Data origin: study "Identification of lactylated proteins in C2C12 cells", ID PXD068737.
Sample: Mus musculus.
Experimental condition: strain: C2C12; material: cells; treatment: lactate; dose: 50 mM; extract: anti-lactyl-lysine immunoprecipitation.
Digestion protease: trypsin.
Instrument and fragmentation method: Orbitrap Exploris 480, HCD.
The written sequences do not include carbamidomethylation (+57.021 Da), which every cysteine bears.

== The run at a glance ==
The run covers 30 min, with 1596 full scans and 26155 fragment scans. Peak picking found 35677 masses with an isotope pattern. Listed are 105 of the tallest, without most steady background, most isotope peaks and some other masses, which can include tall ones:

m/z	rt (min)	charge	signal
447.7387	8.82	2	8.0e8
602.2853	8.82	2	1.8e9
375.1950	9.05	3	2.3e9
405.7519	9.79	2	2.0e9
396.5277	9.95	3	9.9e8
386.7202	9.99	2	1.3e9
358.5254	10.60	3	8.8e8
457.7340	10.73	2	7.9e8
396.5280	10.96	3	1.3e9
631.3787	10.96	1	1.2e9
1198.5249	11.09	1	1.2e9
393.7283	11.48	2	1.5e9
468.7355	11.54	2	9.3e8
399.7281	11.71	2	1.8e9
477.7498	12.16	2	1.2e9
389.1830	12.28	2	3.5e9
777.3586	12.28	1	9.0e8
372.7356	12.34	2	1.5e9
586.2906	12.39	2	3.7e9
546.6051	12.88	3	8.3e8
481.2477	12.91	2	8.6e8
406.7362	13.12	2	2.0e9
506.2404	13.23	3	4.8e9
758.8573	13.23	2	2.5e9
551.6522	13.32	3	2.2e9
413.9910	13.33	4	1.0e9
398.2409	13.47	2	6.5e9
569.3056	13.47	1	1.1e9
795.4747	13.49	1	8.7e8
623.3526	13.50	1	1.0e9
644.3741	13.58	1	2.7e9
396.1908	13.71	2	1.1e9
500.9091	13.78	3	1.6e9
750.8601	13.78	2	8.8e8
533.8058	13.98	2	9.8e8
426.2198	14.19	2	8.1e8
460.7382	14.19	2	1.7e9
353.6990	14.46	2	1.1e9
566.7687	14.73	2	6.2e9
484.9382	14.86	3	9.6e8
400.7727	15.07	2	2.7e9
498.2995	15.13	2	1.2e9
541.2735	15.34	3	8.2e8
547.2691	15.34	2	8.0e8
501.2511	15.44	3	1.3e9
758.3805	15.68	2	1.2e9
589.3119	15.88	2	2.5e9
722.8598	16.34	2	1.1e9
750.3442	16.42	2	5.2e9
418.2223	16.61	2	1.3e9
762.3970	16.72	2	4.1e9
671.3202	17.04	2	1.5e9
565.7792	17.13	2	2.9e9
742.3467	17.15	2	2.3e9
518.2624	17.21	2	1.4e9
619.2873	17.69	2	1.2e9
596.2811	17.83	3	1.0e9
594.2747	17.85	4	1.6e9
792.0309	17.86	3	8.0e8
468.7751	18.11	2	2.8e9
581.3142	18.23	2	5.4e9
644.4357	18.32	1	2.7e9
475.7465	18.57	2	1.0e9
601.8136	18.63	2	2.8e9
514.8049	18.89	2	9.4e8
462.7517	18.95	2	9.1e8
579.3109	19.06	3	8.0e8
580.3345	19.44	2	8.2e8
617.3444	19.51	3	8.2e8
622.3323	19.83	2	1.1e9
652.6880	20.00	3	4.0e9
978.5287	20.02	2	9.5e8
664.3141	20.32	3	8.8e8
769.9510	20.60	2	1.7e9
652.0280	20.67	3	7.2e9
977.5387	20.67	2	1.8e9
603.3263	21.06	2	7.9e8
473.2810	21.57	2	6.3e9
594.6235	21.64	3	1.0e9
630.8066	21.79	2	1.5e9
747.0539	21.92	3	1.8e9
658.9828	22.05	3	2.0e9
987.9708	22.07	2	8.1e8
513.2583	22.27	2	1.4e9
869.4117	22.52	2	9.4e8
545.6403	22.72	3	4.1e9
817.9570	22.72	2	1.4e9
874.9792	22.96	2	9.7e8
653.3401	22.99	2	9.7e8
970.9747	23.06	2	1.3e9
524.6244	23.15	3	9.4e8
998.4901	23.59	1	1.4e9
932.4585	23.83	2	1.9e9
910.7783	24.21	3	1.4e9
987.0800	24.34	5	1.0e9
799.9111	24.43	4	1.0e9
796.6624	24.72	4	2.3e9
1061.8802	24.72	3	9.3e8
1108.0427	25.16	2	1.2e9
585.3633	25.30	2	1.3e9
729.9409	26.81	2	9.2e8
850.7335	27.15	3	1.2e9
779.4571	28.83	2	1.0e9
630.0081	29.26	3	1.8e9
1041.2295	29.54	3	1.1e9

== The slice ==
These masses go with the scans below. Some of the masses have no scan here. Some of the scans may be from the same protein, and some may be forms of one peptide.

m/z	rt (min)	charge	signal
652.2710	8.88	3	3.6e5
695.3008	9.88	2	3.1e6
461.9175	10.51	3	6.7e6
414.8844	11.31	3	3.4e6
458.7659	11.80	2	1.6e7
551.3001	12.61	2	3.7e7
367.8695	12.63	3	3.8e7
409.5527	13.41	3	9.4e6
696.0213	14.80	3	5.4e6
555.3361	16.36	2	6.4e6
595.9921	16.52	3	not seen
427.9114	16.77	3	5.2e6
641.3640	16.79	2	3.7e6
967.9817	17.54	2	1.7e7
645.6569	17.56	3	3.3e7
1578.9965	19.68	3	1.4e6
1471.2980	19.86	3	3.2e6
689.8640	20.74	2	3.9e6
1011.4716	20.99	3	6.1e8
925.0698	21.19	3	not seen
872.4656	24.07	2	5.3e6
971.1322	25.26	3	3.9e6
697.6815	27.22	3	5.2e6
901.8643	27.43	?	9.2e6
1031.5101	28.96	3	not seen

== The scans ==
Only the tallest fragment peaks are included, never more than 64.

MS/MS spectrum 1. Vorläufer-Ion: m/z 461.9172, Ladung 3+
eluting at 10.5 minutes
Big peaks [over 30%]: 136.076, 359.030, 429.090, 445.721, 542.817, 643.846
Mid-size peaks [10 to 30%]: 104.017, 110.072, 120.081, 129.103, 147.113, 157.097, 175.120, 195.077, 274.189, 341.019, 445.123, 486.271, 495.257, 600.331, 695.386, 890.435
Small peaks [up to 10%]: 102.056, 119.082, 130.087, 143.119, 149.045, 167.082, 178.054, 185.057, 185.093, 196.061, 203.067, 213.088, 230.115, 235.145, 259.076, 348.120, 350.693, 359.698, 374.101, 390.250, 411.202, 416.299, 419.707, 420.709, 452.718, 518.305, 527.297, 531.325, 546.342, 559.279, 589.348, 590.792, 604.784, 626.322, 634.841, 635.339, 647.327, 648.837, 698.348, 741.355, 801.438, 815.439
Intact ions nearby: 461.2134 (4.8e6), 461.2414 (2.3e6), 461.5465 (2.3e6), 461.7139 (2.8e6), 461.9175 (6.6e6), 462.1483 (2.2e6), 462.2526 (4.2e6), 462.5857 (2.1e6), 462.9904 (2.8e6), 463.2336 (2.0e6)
Explained peaks: y1 at 175.120; y5 at 546.342; y7^2 at 359.698; y8 at 815.439; y9^2 at 486.271; y10^2 at 542.817; y11^2 at 600.331; y12^2 at 643.846; b2 at 185.093; b8^2 at 419.707; y7-H2O^2 at 350.693; y12-H2O^2 at 634.841; y12-NH3^2 at 635.339; b2-H2O at 167.082; a2 at 157.097
First choice: PSDLRPGDVSGKR, probability 0.99
Protein: Caldesmon 1 (Cald1, E9QA16)

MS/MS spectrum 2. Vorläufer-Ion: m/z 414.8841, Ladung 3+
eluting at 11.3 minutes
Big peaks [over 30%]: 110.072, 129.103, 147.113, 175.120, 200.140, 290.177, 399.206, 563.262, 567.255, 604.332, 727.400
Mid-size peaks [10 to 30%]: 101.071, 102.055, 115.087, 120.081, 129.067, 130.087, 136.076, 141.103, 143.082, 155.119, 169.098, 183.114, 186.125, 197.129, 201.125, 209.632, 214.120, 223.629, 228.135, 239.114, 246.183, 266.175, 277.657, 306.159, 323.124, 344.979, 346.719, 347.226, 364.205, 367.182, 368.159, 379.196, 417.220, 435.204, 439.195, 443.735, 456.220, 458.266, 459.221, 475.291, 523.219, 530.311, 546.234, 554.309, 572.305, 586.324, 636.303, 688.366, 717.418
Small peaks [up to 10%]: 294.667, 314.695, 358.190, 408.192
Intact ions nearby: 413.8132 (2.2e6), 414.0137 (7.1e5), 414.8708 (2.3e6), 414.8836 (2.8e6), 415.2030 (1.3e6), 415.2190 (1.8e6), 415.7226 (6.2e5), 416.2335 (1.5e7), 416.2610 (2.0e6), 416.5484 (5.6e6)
Explained peaks: y1 at 147.113; y3 at 408.192; y4 at 523.219; y5 at 636.303; y1-H2O at 129.103; y1-NH3 at 130.087; y4-CH4SO at 459.221; y5-CH4SO at 572.305; b4-NH3^2 at 239.114; imm H at 110.072
First choice: HKPMLIDM(+15.99)NK, probability 0.90
Protein: Plectin (Plec, Q9QXS1)
Apparently also in the isolation window: THEAQIQEMR (3+, m/z 414.87): y1 at 175.120; y2 at 306.159; b3 at 368.159; y3 at 435.204; b4 at 439.195; y4 at 563.262; b5 at 567.255

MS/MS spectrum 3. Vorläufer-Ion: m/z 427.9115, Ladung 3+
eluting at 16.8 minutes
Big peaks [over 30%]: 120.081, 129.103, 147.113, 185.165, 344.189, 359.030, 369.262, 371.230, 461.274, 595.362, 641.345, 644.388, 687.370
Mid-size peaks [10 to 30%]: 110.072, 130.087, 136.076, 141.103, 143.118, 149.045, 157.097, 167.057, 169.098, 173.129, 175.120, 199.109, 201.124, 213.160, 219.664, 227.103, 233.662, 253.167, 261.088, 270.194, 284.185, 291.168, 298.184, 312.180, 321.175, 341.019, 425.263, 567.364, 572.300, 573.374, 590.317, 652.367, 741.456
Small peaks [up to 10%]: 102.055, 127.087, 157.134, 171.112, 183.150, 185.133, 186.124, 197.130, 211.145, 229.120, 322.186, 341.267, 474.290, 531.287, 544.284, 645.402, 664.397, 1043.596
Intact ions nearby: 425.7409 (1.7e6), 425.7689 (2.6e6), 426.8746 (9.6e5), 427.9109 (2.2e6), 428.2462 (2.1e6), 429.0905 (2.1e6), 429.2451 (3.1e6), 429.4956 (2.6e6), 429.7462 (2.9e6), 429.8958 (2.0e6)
Explained peaks: y1 at 147.113; y3 at 291.168; y5 at 461.274; y6 at 590.317; y7 at 687.370; y7^2 at 344.189; b2 at 270.194; b3 at 369.262; b3^2 at 185.133; b4^2 at 233.662; b5 at 595.362; b5^2 at 298.184; y1-H2O at 129.103; y1-NH3 at 130.087; y6-H2O at 572.300; b2-NH3 at 253.167; b2-NH3^2 at 127.087; a3 at 341.267; a5 at 567.364; imm E at 102.055
First choice: LRVPEPEGLGSK, probability 0.99
Protein: Isoform PLEC-1A of Plectin (Plec, Q9QXS1-3)

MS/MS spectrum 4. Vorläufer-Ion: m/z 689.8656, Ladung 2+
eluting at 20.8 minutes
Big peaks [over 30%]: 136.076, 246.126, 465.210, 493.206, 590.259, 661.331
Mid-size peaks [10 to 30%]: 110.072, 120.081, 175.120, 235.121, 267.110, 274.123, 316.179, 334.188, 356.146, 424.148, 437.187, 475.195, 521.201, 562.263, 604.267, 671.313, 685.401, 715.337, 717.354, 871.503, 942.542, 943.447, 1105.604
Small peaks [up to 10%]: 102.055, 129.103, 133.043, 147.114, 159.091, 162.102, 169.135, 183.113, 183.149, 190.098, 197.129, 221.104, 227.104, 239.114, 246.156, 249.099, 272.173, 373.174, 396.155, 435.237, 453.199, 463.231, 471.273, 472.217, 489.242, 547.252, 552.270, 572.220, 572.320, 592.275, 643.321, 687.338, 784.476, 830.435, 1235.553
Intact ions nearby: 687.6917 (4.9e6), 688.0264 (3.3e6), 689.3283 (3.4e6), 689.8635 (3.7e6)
Explained peaks: y1 at 175.120; y2 at 272.173; y4 at 471.273; y5 at 572.320; y6 at 685.401; y7 at 784.476; y8 at 871.503; y9 at 942.542; y10 at 1105.604; b2 at 274.123; b3 at 437.187; a1 at 133.043; a2 at 246.126; imm Y at 136.076
First choice: CLYASVLTAQPR, probability 0.99
Protein: Elongation factor 2 (Eef2, P58252)
Apparently also in the isolation window: RAEDGSVIDYELIDQDAR (3+, m/z 689.00): y2 at 246.156; b4 at 472.217; y4 at 489.242; b7 at 715.337; y6 at 717.354; y7 at 830.435; b9 at 943.447; b11 at 1235.553

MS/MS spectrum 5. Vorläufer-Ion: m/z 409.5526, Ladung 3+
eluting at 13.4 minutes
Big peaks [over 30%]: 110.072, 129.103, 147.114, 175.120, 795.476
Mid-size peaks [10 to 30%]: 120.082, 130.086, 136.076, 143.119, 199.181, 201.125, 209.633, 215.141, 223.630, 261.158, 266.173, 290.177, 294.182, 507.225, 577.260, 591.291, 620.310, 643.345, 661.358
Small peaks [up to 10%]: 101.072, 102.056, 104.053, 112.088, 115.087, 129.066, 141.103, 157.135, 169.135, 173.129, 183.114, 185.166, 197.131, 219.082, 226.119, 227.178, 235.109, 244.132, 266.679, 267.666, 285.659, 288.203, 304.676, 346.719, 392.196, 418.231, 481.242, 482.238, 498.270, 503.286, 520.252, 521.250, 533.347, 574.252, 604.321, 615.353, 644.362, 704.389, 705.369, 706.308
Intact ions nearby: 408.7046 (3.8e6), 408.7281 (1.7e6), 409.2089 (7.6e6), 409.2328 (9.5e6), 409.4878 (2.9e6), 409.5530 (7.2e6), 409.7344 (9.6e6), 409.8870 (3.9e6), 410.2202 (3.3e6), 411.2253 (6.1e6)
Against scan 2, this peptide measures about 15.99 Da lighter. The peaks in common include scan 2's y1. Shifted by that mass: scan 2's y3 to 392.196, y4 to 507.225, y5 to 620.310.
Explained peaks: y1 at 147.114; y2 at 261.158; y3 at 392.196; y4 at 507.225; y5 at 620.310; y8^2 at 481.242; b7^2 at 418.231; y1-H2O at 129.103; y1-NH3 at 130.086; y2-NH3 at 244.132; imm M at 104.053; imm H at 110.072
First choice: HKPMLIDMNK, probability 0.99
Protein: Plectin (Plec, Q9QXS1)

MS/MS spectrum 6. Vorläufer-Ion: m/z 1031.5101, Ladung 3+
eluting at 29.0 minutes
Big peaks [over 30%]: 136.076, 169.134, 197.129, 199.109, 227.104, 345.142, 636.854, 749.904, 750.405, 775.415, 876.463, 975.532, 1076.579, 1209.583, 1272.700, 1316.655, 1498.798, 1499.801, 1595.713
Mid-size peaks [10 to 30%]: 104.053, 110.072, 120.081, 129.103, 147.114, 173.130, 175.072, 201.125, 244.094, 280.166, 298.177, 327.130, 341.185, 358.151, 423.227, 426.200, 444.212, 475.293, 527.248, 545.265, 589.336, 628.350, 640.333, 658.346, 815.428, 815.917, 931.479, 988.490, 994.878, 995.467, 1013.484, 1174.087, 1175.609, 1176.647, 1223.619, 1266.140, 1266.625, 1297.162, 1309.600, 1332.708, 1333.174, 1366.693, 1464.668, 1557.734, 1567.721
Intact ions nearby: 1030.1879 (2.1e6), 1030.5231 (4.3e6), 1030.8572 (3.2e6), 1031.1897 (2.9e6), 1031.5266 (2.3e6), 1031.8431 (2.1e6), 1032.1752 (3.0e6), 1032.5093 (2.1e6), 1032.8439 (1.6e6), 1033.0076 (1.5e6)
Explained peaks: y1 at 147.114; y18^2 at 988.490; y21^2 at 1174.087; y22^2 at 1223.619; y23^2 at 1297.162; y1-H2O at 129.103; imm M at 104.053; imm F at 120.081
First choice: EDLAAFVEELDKVEAQEREDILAGMSGK, probability 0.60
Protein: DNA topoisomerase 2-beta (Top2b, Q64511), if the peptide is right

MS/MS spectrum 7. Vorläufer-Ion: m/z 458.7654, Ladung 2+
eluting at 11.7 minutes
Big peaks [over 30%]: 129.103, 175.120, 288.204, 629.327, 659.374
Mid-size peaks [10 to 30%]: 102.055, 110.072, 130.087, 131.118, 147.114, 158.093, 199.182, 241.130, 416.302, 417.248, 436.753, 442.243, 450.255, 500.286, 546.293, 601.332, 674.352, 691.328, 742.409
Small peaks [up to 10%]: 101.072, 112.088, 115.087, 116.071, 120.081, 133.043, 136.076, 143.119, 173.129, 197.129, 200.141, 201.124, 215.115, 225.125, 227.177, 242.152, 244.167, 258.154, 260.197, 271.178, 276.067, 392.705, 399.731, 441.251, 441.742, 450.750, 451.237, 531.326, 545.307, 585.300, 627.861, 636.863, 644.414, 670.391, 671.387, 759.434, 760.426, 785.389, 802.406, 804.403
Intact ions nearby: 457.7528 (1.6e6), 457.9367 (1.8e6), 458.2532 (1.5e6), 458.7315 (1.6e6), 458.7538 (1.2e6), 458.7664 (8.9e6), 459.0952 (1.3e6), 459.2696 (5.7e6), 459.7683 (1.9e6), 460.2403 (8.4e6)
Explained peaks: y1 at 175.120; y2 at 288.204; y3 at 417.248; y4 at 546.293; y5 at 659.374; b2 at 258.154; b4 at 500.286; b5 at 629.327; b6 at 742.409; y1-NH3 at 158.093; y2-NH3 at 271.178; y6-NH3^2 at 399.731; b2-NH3 at 241.130; a5 at 601.332; prec-NH3^2 at 450.255; imm E at 102.055; imm R-NH3 at 112.088
First choice: TRLEEIR, probability 0.99
Protein: Deoxyribose-phosphate aldolase (Dera, Q91YP3) (or a close relative)

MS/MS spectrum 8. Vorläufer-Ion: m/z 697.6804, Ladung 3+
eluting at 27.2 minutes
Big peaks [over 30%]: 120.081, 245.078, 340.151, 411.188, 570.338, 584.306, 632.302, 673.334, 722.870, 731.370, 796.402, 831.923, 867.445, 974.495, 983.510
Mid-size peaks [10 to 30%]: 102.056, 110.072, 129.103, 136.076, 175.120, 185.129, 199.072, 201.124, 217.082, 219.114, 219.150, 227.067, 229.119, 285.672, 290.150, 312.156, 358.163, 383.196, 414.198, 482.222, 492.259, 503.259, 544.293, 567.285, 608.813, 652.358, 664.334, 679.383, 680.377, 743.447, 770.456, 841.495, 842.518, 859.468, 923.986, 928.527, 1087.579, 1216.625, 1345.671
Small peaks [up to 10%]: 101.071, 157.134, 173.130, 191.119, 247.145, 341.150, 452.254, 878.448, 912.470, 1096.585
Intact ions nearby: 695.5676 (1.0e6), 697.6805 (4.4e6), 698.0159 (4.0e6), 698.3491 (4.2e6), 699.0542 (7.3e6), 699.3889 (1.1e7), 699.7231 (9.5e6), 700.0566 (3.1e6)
Explained peaks: y1 at 175.120; y4 at 503.259; y5 at 632.302; y6 at 731.370; y7 at 859.468; y8 at 974.495; y9 at 1087.579; y9^2 at 544.293; y10 at 1216.625; y10^2 at 608.813; y11 at 1345.671; y11^2 at 673.334; y12^2 at 722.870; y13^2 at 796.402; y14^2 at 831.923; y15^2 at 867.445; y16^2 at 923.986; b2 at 245.078; b3 at 358.163; y11-H2O^2 at 664.334; b2-H2O at 227.067; b3-H2O at 340.151; b4-H2O at 411.188; b5-H2O at 482.222; a1 at 102.056; a2 at 217.082; int. LA-CO at 157.134; int. LA at 185.129; int. AF-CO at 191.119; int. DL-CO at 201.124; int. AF at 219.114; int. FV-CO at 219.150; int. DL at 229.119; int. FV at 247.145; int. AAF at 290.150; imm Q at 101.071; imm F at 120.081
First choice: EDLAAFVEELDKVEAQER, probability 0.99
Protein: DNA topoisomerase 2-beta (Top2b, Q64511)

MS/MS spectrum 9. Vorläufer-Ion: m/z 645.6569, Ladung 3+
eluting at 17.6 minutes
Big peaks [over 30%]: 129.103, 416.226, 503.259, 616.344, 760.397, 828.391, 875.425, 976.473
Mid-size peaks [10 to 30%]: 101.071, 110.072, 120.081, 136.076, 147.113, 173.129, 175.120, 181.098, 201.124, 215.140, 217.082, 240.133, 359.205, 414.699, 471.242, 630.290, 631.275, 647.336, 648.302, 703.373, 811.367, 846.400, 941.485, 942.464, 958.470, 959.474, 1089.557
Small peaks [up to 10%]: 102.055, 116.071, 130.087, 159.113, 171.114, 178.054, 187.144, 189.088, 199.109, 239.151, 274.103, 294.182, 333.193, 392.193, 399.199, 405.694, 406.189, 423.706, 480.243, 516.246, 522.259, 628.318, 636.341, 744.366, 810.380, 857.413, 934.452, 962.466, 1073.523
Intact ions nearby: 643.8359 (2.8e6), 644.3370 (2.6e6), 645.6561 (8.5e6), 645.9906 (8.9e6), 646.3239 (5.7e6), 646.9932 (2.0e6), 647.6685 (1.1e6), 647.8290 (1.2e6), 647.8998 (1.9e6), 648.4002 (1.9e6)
Explained peaks: y1 at 175.120; y3 at 359.205; y4 at 416.226; y5 at 503.259; y6 at 616.344; y7 at 703.373; y8 at 760.397; y9 at 875.425; y10 at 976.473; y11 at 1089.557; b5 at 648.302; b7 at 846.400; b7^2 at 423.706; b8^2 at 480.243; y4-NH3 at 399.199; y9-H2O at 857.413; y10-H2O at 958.470; b2-H2O at 239.151; b2-NH3 at 240.133; b4-NH3 at 516.246; b5-H2O at 630.290; b5-NH3 at 631.275; b7-H2O at 828.391; b7-H2O^2 at 414.699; b8-H2O at 941.485; b8-NH3 at 942.464; b8-H2O^2 at 471.242; b9-NH3^2 at 522.259; a1 at 101.071; int. PT-CO at 171.114; int. SL-CO at 173.129; int. PT-H2O at 181.098; int. TI-CO at 187.144; int. TD-CO at 189.088; int. PT at 199.109; int. SL at 201.124; int. TI at 215.140; int. TD at 217.082; int. TDG at 274.103; imm E at 102.055; imm F at 120.081
First choice: QKEFDPTITDGSLSGPSR, probability 0.99
Protein: Caldesmon 1 (Cald1, E9QA16)

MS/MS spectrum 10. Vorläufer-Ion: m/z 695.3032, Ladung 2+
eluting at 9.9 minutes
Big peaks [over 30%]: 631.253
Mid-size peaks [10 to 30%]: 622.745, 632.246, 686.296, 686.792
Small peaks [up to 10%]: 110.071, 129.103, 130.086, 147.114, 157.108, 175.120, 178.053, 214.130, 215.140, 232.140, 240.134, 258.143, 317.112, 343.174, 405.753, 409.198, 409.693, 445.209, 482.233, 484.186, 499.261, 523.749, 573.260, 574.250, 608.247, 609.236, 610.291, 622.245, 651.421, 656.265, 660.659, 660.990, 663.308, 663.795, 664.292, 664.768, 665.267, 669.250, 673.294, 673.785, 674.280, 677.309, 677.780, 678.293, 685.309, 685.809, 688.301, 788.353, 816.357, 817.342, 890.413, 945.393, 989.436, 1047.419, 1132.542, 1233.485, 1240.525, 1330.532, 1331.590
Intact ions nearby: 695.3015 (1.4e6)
Explained peaks: y1 at 147.114; y3 at 445.209; y4 at 574.250; y6 at 817.342; y8 at 1047.419; y10 at 1233.485; b2 at 214.130; b3 at 343.174; b5 at 573.260; b7 at 816.357; b8 at 945.393; b10^2 at 622.245; y1-H2O at 129.103; y1-NH3 at 130.086; y10-H2O^2 at 608.247; a7 at 788.353; prec-H2O^2 at 686.296; prec-NH3^2 at 686.792
First choice: RGETENEEFEK, carrying a sodium ion in place of a proton (+21.982 Da) at an undetermined site, probability 0.90
Protein: Caldesmon 1 (Cald1, E9QA16)

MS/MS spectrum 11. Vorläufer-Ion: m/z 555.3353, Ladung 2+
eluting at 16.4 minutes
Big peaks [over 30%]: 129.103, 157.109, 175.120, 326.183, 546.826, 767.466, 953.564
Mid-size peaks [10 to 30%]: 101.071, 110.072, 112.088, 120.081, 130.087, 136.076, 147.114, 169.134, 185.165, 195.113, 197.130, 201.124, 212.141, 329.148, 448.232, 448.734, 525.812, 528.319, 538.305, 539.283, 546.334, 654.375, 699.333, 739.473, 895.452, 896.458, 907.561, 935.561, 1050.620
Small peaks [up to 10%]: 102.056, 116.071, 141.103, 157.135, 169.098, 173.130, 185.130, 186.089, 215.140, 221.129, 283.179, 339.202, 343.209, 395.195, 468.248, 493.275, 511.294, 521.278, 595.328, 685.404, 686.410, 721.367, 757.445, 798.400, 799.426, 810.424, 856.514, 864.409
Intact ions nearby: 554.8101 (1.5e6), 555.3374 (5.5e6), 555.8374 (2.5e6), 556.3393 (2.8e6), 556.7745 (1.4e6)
Explained peaks: y1 at 175.120; y3 at 343.209; y6 at 686.410; y7 at 757.445; y8 at 856.514; y9 at 953.564; b6 at 654.375; b7 at 767.466; b9 at 935.561; y1-H2O at 157.109; y3-NH3 at 326.183; a7 at 739.473; a9 at 907.561; prec-H2O^2 at 546.334; prec-NH3^2 at 546.826; imm R-NH3 at 112.088
First choice: RPVAMVIPAR, probability 0.99
Protein: Plectin (Plec, Q9QXS1)

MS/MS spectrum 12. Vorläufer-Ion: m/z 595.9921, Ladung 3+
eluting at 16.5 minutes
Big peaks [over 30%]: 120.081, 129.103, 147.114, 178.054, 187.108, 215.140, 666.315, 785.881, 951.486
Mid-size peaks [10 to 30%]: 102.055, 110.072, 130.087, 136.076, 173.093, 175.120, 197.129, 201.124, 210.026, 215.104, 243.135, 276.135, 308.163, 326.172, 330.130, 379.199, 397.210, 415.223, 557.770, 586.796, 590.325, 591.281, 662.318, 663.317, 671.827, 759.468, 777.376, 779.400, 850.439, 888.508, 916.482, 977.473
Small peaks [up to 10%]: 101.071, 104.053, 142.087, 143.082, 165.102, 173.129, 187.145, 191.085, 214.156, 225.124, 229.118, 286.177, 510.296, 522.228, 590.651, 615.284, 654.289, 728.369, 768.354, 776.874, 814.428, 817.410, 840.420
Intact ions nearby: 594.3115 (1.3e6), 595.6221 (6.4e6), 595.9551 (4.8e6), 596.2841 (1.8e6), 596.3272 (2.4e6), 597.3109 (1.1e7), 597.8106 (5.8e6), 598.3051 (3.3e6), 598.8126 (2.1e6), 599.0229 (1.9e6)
Explained peaks: y1 at 147.114; y6 at 759.468; y7 at 888.508; y1-H2O at 129.103; y1-NH3 at 130.087; b7-NH3 at 768.354; a1 at 101.071; prec-NH3^3 at 590.325; imm E at 102.055
First choice: QKQ(+0.98)QEAALELEELKK, probability 0.20; or QKQQ(+0.98)EAALELEELKK, probability 0.20; or Q(+0.98)KQQEAALELEELKK, probability 0.10
The peaks do not settle the modification site.
Protein: Caldesmon 1 (Cald1, E9QA16), if the peptide is right

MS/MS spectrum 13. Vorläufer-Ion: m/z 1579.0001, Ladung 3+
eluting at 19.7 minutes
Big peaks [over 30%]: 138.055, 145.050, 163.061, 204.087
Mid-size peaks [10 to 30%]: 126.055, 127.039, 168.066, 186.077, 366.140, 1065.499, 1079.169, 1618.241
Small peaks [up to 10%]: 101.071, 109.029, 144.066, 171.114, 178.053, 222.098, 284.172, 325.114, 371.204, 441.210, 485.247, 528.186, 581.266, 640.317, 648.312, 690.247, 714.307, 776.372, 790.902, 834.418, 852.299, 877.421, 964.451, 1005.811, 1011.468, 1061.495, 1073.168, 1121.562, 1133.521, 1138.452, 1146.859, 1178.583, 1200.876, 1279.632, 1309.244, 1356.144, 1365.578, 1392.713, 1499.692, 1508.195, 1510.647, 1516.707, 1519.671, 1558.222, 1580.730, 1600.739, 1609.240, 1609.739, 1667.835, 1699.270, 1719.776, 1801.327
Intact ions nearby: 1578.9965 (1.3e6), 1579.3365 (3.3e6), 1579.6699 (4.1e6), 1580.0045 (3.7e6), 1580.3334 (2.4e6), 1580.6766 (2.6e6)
Explained peaks: y2 at 284.172; y3 at 371.204; y4 at 485.247; y5 at 648.312; y6 at 776.372; y7 at 877.421; y8 at 964.451; y9 at 1065.499; y10 at 1178.583; y11 at 1279.632; y11^2 at 640.317; y12 at 1392.713; y14^2 at 790.902; y15 at 1667.835; y15^2 at 834.418; b4 at 441.210; b7 at 714.307; b10 at 1138.452; b12 at 1365.578; b6-H2O at 581.266; a2 at 171.114; oxonium HexNAc fragment at 138.055; oxonium HexNAc fragment at 144.066; oxonium HexNAc-2H2O at 168.066; oxonium HexNAc-H2O at 186.077; oxonium HexNAc at 204.087; oxonium HexHexNAc at 366.140; Y0^3 at 1011.468; Y1^3 at 1079.169; Y2^3 at 1146.859; Y3^3 at 1200.876; Y0^2 at 1516.707; Y1^2 at 1618.241; Y2^2 at 1719.776; imm Q at 101.071
First choice: TPQNSADCTYN(+1702.58)LSSTLTLTSTQYNSHK, probability 0.90

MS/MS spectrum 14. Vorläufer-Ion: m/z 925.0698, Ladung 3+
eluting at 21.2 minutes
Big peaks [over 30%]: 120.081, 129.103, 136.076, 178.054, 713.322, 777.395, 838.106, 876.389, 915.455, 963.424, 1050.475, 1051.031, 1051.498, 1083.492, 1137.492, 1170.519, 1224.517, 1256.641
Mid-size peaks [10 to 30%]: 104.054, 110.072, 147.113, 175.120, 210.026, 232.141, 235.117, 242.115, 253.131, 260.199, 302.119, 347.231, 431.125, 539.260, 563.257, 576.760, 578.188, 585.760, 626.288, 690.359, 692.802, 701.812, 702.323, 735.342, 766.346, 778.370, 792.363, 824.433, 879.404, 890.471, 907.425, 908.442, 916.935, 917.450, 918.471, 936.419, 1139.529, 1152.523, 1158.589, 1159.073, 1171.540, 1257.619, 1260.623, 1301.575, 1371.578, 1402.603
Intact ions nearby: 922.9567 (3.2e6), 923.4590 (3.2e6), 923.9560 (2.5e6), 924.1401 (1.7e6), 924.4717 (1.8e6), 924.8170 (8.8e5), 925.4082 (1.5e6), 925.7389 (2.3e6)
Explained peaks: y1 at 175.120; y2 at 232.141; y5 at 539.260; y6 at 626.288; y7 at 713.322; y8 at 876.389; y9 at 963.424; y11 at 1137.492; y12 at 1224.517; y13 at 1371.578; b5 at 563.257; b7 at 735.342; b8 at 792.363; b9 at 879.404; b10 at 936.419; b11 at 1083.492; b12 at 1170.519; b12^2 at 585.760; b13 at 1301.575; b14 at 1402.603; b14^2 at 701.812; b12-H2O at 1152.523; b12-H2O^2 at 576.760; b14-H2O^2 at 692.802; b15-H2O^2 at 766.346; imm M at 104.054; imm F at 120.081; imm Y at 136.076
First choice: RGSFDATGSGFSMTFSSSSYSSSGYGR, probability 0.99
Protein: Plectin (Plec, Q9QXS1)

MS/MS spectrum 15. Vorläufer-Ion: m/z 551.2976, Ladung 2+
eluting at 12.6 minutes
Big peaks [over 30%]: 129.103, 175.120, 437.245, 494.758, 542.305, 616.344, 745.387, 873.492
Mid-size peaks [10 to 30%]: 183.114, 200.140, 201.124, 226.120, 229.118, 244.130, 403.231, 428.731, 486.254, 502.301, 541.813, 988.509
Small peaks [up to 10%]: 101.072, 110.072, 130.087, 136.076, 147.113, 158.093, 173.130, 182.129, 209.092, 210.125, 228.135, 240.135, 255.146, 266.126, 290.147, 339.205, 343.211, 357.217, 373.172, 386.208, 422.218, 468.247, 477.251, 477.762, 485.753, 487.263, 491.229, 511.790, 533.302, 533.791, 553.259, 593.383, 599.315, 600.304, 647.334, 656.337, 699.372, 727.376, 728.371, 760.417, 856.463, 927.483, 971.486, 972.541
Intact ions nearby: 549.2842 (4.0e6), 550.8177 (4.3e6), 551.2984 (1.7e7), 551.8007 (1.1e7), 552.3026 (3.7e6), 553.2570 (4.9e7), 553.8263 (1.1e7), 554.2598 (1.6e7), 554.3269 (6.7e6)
Explained peaks: y1 at 175.120; y2 at 290.147; y3 at 403.231; y4 at 502.301; y5 at 616.344; y6 at 745.387; y7^2 at 437.245; y8 at 988.509; y8^2 at 494.758; b2 at 229.118; b3 at 357.217; b4 at 486.254; b5 at 600.304; b6 at 699.372; b8 at 927.483; y1-NH3 at 158.093; y3-NH3 at 386.208; y5-NH3 at 599.315; y6-H2O at 727.376; y7-NH3 at 856.463; y7-NH3^2 at 428.731; y8-NH3 at 971.486; y8-H2O^2 at 485.753; b3-H2O at 339.205; b4-H2O at 468.247; a2 at 201.124; int. DK at 244.130; int. DKE at 373.172
First choice: LDKENVLDR, probability 0.90
Protein: Tropomyosin alpha-3 chain (Tpm3, P21107)

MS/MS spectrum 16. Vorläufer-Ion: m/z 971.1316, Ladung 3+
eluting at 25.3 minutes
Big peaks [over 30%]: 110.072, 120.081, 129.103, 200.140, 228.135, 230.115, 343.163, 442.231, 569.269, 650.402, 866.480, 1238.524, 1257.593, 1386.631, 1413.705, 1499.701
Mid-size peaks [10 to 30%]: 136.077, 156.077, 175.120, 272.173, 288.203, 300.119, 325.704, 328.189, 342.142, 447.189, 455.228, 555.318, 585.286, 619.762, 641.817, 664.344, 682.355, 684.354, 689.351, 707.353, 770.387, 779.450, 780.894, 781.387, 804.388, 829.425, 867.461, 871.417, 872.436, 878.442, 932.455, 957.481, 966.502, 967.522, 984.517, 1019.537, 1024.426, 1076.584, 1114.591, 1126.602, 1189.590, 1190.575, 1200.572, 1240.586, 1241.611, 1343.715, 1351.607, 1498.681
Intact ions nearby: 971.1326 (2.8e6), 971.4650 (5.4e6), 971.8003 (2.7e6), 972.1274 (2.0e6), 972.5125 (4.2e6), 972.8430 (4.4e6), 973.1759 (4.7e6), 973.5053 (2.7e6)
Explained peaks: y1 at 175.120; y2 at 272.173; y6 at 650.402; y6^2 at 325.704; y7 at 779.450; y8 at 866.480; y9 at 967.522; y10 at 1114.591; y13 at 1413.705; y13^2 at 707.353; y14^2 at 780.894; b9 at 1024.426; b11 at 1238.524; b11^2 at 619.762; b12 at 1351.607; b13 at 1498.681; int. PSD at 300.119; int. VDI at 328.189; int. FPSD at 447.189; imm F at 120.081
First choice: KTSFDQDSDVDIFPSDFTSEPPALPR, probability 0.90
Protein: DNA topoisomerase 2-beta (Top2b, Q64511)

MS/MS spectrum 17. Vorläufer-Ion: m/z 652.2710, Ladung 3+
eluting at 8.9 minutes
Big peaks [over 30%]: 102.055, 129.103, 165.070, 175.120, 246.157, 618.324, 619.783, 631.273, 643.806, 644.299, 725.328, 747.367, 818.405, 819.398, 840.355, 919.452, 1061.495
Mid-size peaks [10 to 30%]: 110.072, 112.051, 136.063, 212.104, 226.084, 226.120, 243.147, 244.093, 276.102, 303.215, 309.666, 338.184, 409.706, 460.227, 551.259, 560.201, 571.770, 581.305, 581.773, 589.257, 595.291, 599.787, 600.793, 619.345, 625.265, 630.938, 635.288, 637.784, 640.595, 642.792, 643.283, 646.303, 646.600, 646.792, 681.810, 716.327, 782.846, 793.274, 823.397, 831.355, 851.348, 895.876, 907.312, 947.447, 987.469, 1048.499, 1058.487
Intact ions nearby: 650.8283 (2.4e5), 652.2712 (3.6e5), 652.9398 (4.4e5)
Explained peaks: y1 at 175.120; y2 at 303.215; y5 at 618.324; y5^2 at 309.666; y6 at 747.367; y7 at 818.405; y7^2 at 409.706; y8 at 919.452; y8^2 at 460.227; y9 at 1048.499; y10^2 at 581.773; y12^2 at 681.810; y13^2 at 725.328; y14^2 at 782.846; y15^2 at 840.355; b2 at 276.102; b7 at 793.274; b8 at 907.312; y11-NH3^2 at 637.784; y13-H2O^2 at 716.327; y15-H2O^2 at 831.355; y16-NH3^2 at 895.876; b2-CH4SO at 212.104; prec-CH4SO^3 at 630.938; prec-NH3^3 at 646.600; int. QN(+0.98) at 244.093; imm E at 102.055; prec-CH4SO^3 iso1 at 631.273
First choice: M(+15.99)QN(+0.98)DSAENETAEGEEKR, probability 0.99
Protein: Caldesmon 1 (Cald1, E9QA16)

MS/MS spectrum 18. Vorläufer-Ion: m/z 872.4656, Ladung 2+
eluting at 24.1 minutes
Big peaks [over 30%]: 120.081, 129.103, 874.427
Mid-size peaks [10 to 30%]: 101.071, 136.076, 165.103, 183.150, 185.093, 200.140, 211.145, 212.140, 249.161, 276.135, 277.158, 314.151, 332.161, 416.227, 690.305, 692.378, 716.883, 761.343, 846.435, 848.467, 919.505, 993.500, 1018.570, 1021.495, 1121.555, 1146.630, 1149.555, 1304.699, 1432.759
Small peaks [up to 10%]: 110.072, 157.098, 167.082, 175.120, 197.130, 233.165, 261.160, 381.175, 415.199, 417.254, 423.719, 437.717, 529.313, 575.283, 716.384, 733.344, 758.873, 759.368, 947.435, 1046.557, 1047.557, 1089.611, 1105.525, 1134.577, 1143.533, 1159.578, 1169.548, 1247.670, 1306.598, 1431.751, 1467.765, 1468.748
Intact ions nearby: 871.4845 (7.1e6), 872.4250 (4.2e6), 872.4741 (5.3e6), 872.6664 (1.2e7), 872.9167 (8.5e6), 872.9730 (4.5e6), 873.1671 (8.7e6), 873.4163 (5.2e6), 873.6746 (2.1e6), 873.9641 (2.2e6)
Explained peaks: y1 at 175.120; y4 at 416.227; y5 at 529.313; y6 at 692.378; y8 at 848.467; y9 at 919.505; y10 at 1018.570; y11 at 1089.611; y12 at 1146.630; y13 at 1247.670; y14 at 1304.699; y15 at 1467.765; b2 at 277.158; a2 at 249.161; imm Y at 136.076
First choice: YLYGTGAVAGVYLPGSR, probability 0.90
Protein: Plectin (Plec, Q9QXS1)

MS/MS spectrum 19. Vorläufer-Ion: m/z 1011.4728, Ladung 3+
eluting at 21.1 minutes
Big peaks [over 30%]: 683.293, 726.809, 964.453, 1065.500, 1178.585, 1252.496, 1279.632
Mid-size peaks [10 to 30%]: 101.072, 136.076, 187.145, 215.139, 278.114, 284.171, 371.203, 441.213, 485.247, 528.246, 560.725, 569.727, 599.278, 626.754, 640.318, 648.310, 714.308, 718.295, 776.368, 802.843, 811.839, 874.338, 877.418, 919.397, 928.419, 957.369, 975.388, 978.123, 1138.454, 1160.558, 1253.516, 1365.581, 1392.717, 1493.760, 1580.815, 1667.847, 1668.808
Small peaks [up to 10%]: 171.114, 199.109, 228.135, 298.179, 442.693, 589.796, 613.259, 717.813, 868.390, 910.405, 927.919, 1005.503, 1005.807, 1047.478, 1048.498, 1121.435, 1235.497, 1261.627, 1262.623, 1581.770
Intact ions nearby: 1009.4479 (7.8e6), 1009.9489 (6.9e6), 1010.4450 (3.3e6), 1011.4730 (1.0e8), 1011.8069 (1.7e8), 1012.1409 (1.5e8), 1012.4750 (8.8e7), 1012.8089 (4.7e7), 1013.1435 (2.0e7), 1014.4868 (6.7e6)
Explained peaks: y2 at 284.171; y3 at 371.203; y4 at 485.247; y5 at 648.310; y6 at 776.368; y7 at 877.418; y8 at 964.453; y9 at 1065.500; y10 at 1178.585; y10^2 at 589.796; y11 at 1279.632; y11^2 at 640.318; y12 at 1392.717; y13 at 1493.760; y14 at 1580.815; y15 at 1667.847; b2 at 199.109; b4 at 441.213; b5 at 528.246; b6 at 599.278; b7 at 714.308; b8 at 874.338; b9 at 975.388; b10 at 1138.454; b11 at 1252.496; b12 at 1365.581; y9-H2O at 1047.478; y10-H2O at 1160.558; y11-H2O at 1261.627; y11-NH3 at 1262.623; b9-H2O at 957.369; b10-NH3 at 1121.435; a2 at 171.114; prec-NH3^3 at 1005.807; int. TL-CO at 187.145; int. TL at 215.139; int. NL at 228.135; int. YN at 278.114; int. PQNSAD at 613.259; imm Q at 101.072; imm Y at 136.076
First choice: TPQNSADCTYNLSSTLTLTSTQYNSHK, probability 0.55; or PTQNSADCTYNLSSTLTLTSTQYNSHK, probability 0.45
The order of two neighbouring residues is in doubt.

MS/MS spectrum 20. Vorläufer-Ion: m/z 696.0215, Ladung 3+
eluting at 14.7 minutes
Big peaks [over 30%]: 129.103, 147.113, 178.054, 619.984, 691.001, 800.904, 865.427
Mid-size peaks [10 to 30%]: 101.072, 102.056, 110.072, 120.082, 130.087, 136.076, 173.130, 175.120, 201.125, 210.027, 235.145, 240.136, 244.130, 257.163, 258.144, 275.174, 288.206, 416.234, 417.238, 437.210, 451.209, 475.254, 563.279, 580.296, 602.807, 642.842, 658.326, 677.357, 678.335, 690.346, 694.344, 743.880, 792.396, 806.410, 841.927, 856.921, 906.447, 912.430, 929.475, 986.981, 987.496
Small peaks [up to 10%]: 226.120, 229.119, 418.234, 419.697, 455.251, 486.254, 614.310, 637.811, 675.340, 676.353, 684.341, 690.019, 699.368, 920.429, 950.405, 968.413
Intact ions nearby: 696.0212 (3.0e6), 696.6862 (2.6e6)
Relative to scan 15, the neutral mass is about 984.46 Da heavier. The peaks in common include scan 15's b2, b4 and b6. Shifted by that mass, divided by the ion's charge: that scan's y7^2 to 929.475 (y16^2 here), y8^2 to 986.981 (y17^2 here).
Explained peaks: y1 at 147.113; y2 at 275.174; y4 at 475.254; y6 at 675.340; y10^2 at 580.296; y11^2 at 637.811; y12^2 at 694.344; y13^2 at 743.880; y14^2 at 800.904; y15^2 at 865.427; y16^2 at 929.475; y16^3 at 619.984; y17^2 at 986.981; y17^3 at 658.326; b2 at 229.119; b4 at 486.254; b6 at 699.368; b14^2 at 806.410; b15^2 at 841.927; b16^2 at 906.447; y1-H2O at 129.103; y1-NH3 at 130.087; y2-H2O at 257.163; y2-NH3 at 258.144; y14-NH3^2 at 792.396; y15-NH3^2 at 856.921; a2 at 201.125; prec-H2O^3 at 690.019; prec-NH3^3 at 690.346; imm Q at 101.072; imm E at 102.056
First choice: LDKENVLDRAEQAEAEQK, probability 0.99
Protein: Tropomyosin alpha-3 chain (Tpm3, P21107)

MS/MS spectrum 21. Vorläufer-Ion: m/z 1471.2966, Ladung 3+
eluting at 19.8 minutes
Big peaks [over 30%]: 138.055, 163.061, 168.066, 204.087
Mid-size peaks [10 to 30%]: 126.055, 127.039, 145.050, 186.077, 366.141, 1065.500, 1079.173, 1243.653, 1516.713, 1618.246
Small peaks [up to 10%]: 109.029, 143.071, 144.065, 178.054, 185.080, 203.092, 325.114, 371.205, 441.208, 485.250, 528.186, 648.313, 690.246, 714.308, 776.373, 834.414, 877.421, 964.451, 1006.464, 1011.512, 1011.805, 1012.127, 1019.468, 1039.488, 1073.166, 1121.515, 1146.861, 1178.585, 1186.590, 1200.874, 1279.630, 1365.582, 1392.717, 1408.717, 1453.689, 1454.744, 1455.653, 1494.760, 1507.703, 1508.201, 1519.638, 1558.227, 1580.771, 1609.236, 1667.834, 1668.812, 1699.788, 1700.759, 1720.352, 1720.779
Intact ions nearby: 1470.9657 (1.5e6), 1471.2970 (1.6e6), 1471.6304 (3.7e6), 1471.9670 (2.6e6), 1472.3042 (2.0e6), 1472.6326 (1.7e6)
Explained peaks: y3 at 371.205; y4 at 485.250; y5 at 648.313; y6 at 776.373; y7 at 877.421; y8 at 964.451; y9 at 1065.500; y10 at 1178.585; y11 at 1279.630; y12 at 1392.717; y15 at 1667.834; y15^2 at 834.414; b4 at 441.208; b7 at 714.308; b12 at 1365.582; oxonium HexNAc fragment at 138.055; oxonium HexNAc fragment at 144.065; oxonium HexNAc-2H2O at 168.066; oxonium HexNAc-H2O at 186.077; oxonium HexNAc at 204.087; oxonium HexHexNAc at 366.141; Y1^3 at 1079.173; Y2^3 at 1146.861; Y3^3 at 1200.874; Y0^2 at 1516.713; Y1^2 at 1618.246
First choice: TPQNSADCTYN(+1378.48)LSSTLTLTSTQYNSHK picked at isotope +1, probability 0.90

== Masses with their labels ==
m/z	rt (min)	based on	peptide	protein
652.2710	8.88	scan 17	M(+15.99)QN(+0.98)DSAENETAEGEEKR	Cald1
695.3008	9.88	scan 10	RGETENEEFEK plus a sodium ion in place of a proton (+21.982 Da), site not determined	Cald1
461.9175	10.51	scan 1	PSDLRPGDVSGKR	Cald1
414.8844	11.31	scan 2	HKPMLIDM(+15.99)NK	Plec
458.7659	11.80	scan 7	TRLEEIR	Dera (or a close relative)
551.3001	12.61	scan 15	LDKENVLDR	Tpm3
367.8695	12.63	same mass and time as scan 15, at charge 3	LDKENVLDR	Tpm3
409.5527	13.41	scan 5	HKPMLIDMNK	Plec
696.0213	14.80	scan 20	LDKENVLDRAEQAEAEQK	Tpm3
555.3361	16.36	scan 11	RPVAMVIPAR	Plec
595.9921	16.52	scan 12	QKQ(+0.98)QEAALELEELKK (only a guess)	Cald1, if the peptide is right
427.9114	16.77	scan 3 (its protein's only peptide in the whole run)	LRVPEPEGLGSK	Plec (rests on one peptide)
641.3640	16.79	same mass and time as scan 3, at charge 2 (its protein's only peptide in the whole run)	LRVPEPEGLGSK	Plec (rests on one peptide)
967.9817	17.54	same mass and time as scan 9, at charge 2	QKEFDPTITDGSLSGPSR	Cald1
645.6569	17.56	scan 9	QKEFDPTITDGSLSGPSR	Cald1
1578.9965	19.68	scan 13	TPQNSADCTYN(+1702.58)LSSTLTLTSTQYNSHK	-
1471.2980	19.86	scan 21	TPQNSADCTYN(+1378.48)LSSTLTLTSTQYNSHK picked at isotope +1	-
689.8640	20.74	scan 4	CLYASVLTAQPR	Eef2
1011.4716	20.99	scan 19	TPQNSADCTYNLSSTLTLTSTQYNSHK (uncertain)	-
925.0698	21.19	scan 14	RGSFDATGSGFSMTFSSSSYSSSGYGR	Plec
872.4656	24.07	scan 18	YLYGTGAVAGVYLPGSR	Plec
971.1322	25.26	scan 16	KTSFDQDSDVDIFPSDFTSEPPALPR	Top2b
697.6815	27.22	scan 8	EDLAAFVEELDKVEAQER	Top2b
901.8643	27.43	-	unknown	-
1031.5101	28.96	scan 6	EDLAAFVEELDKVEAQEREDILAGMSGK (uncertain)	Top2b, if the peptide is right

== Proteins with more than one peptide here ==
- Scans 1, 9, 10 and 17: 4 peptides of Caldesmon 1 (Cald1, E9QA16). These scans cover residues 118-135, 137-153, 287-297 and 507-519 of its 536 residues. Scan 12 may belong here too.
- Scans 2, 5, 11, 14 and 18: 4 peptides of Plectin (Plec, Q9QXS1). These scans cover residues 102-111, 348-357, 3829-3845 and 4647-4673 of its 4691 residues.
- Scans 8 and 16: 2 peptides of DNA topoisomerase 2-beta (Top2b, Q64511). These scans cover residues 1175-1192 and 1561-1586 of its 1612 residues. Scan 6 may belong here too.
- Scans 15 and 20: 2 peptides of Tropomyosin alpha-3 chain (Tpm3, P21107). These scans cover residues 14-31 of its 285 residues.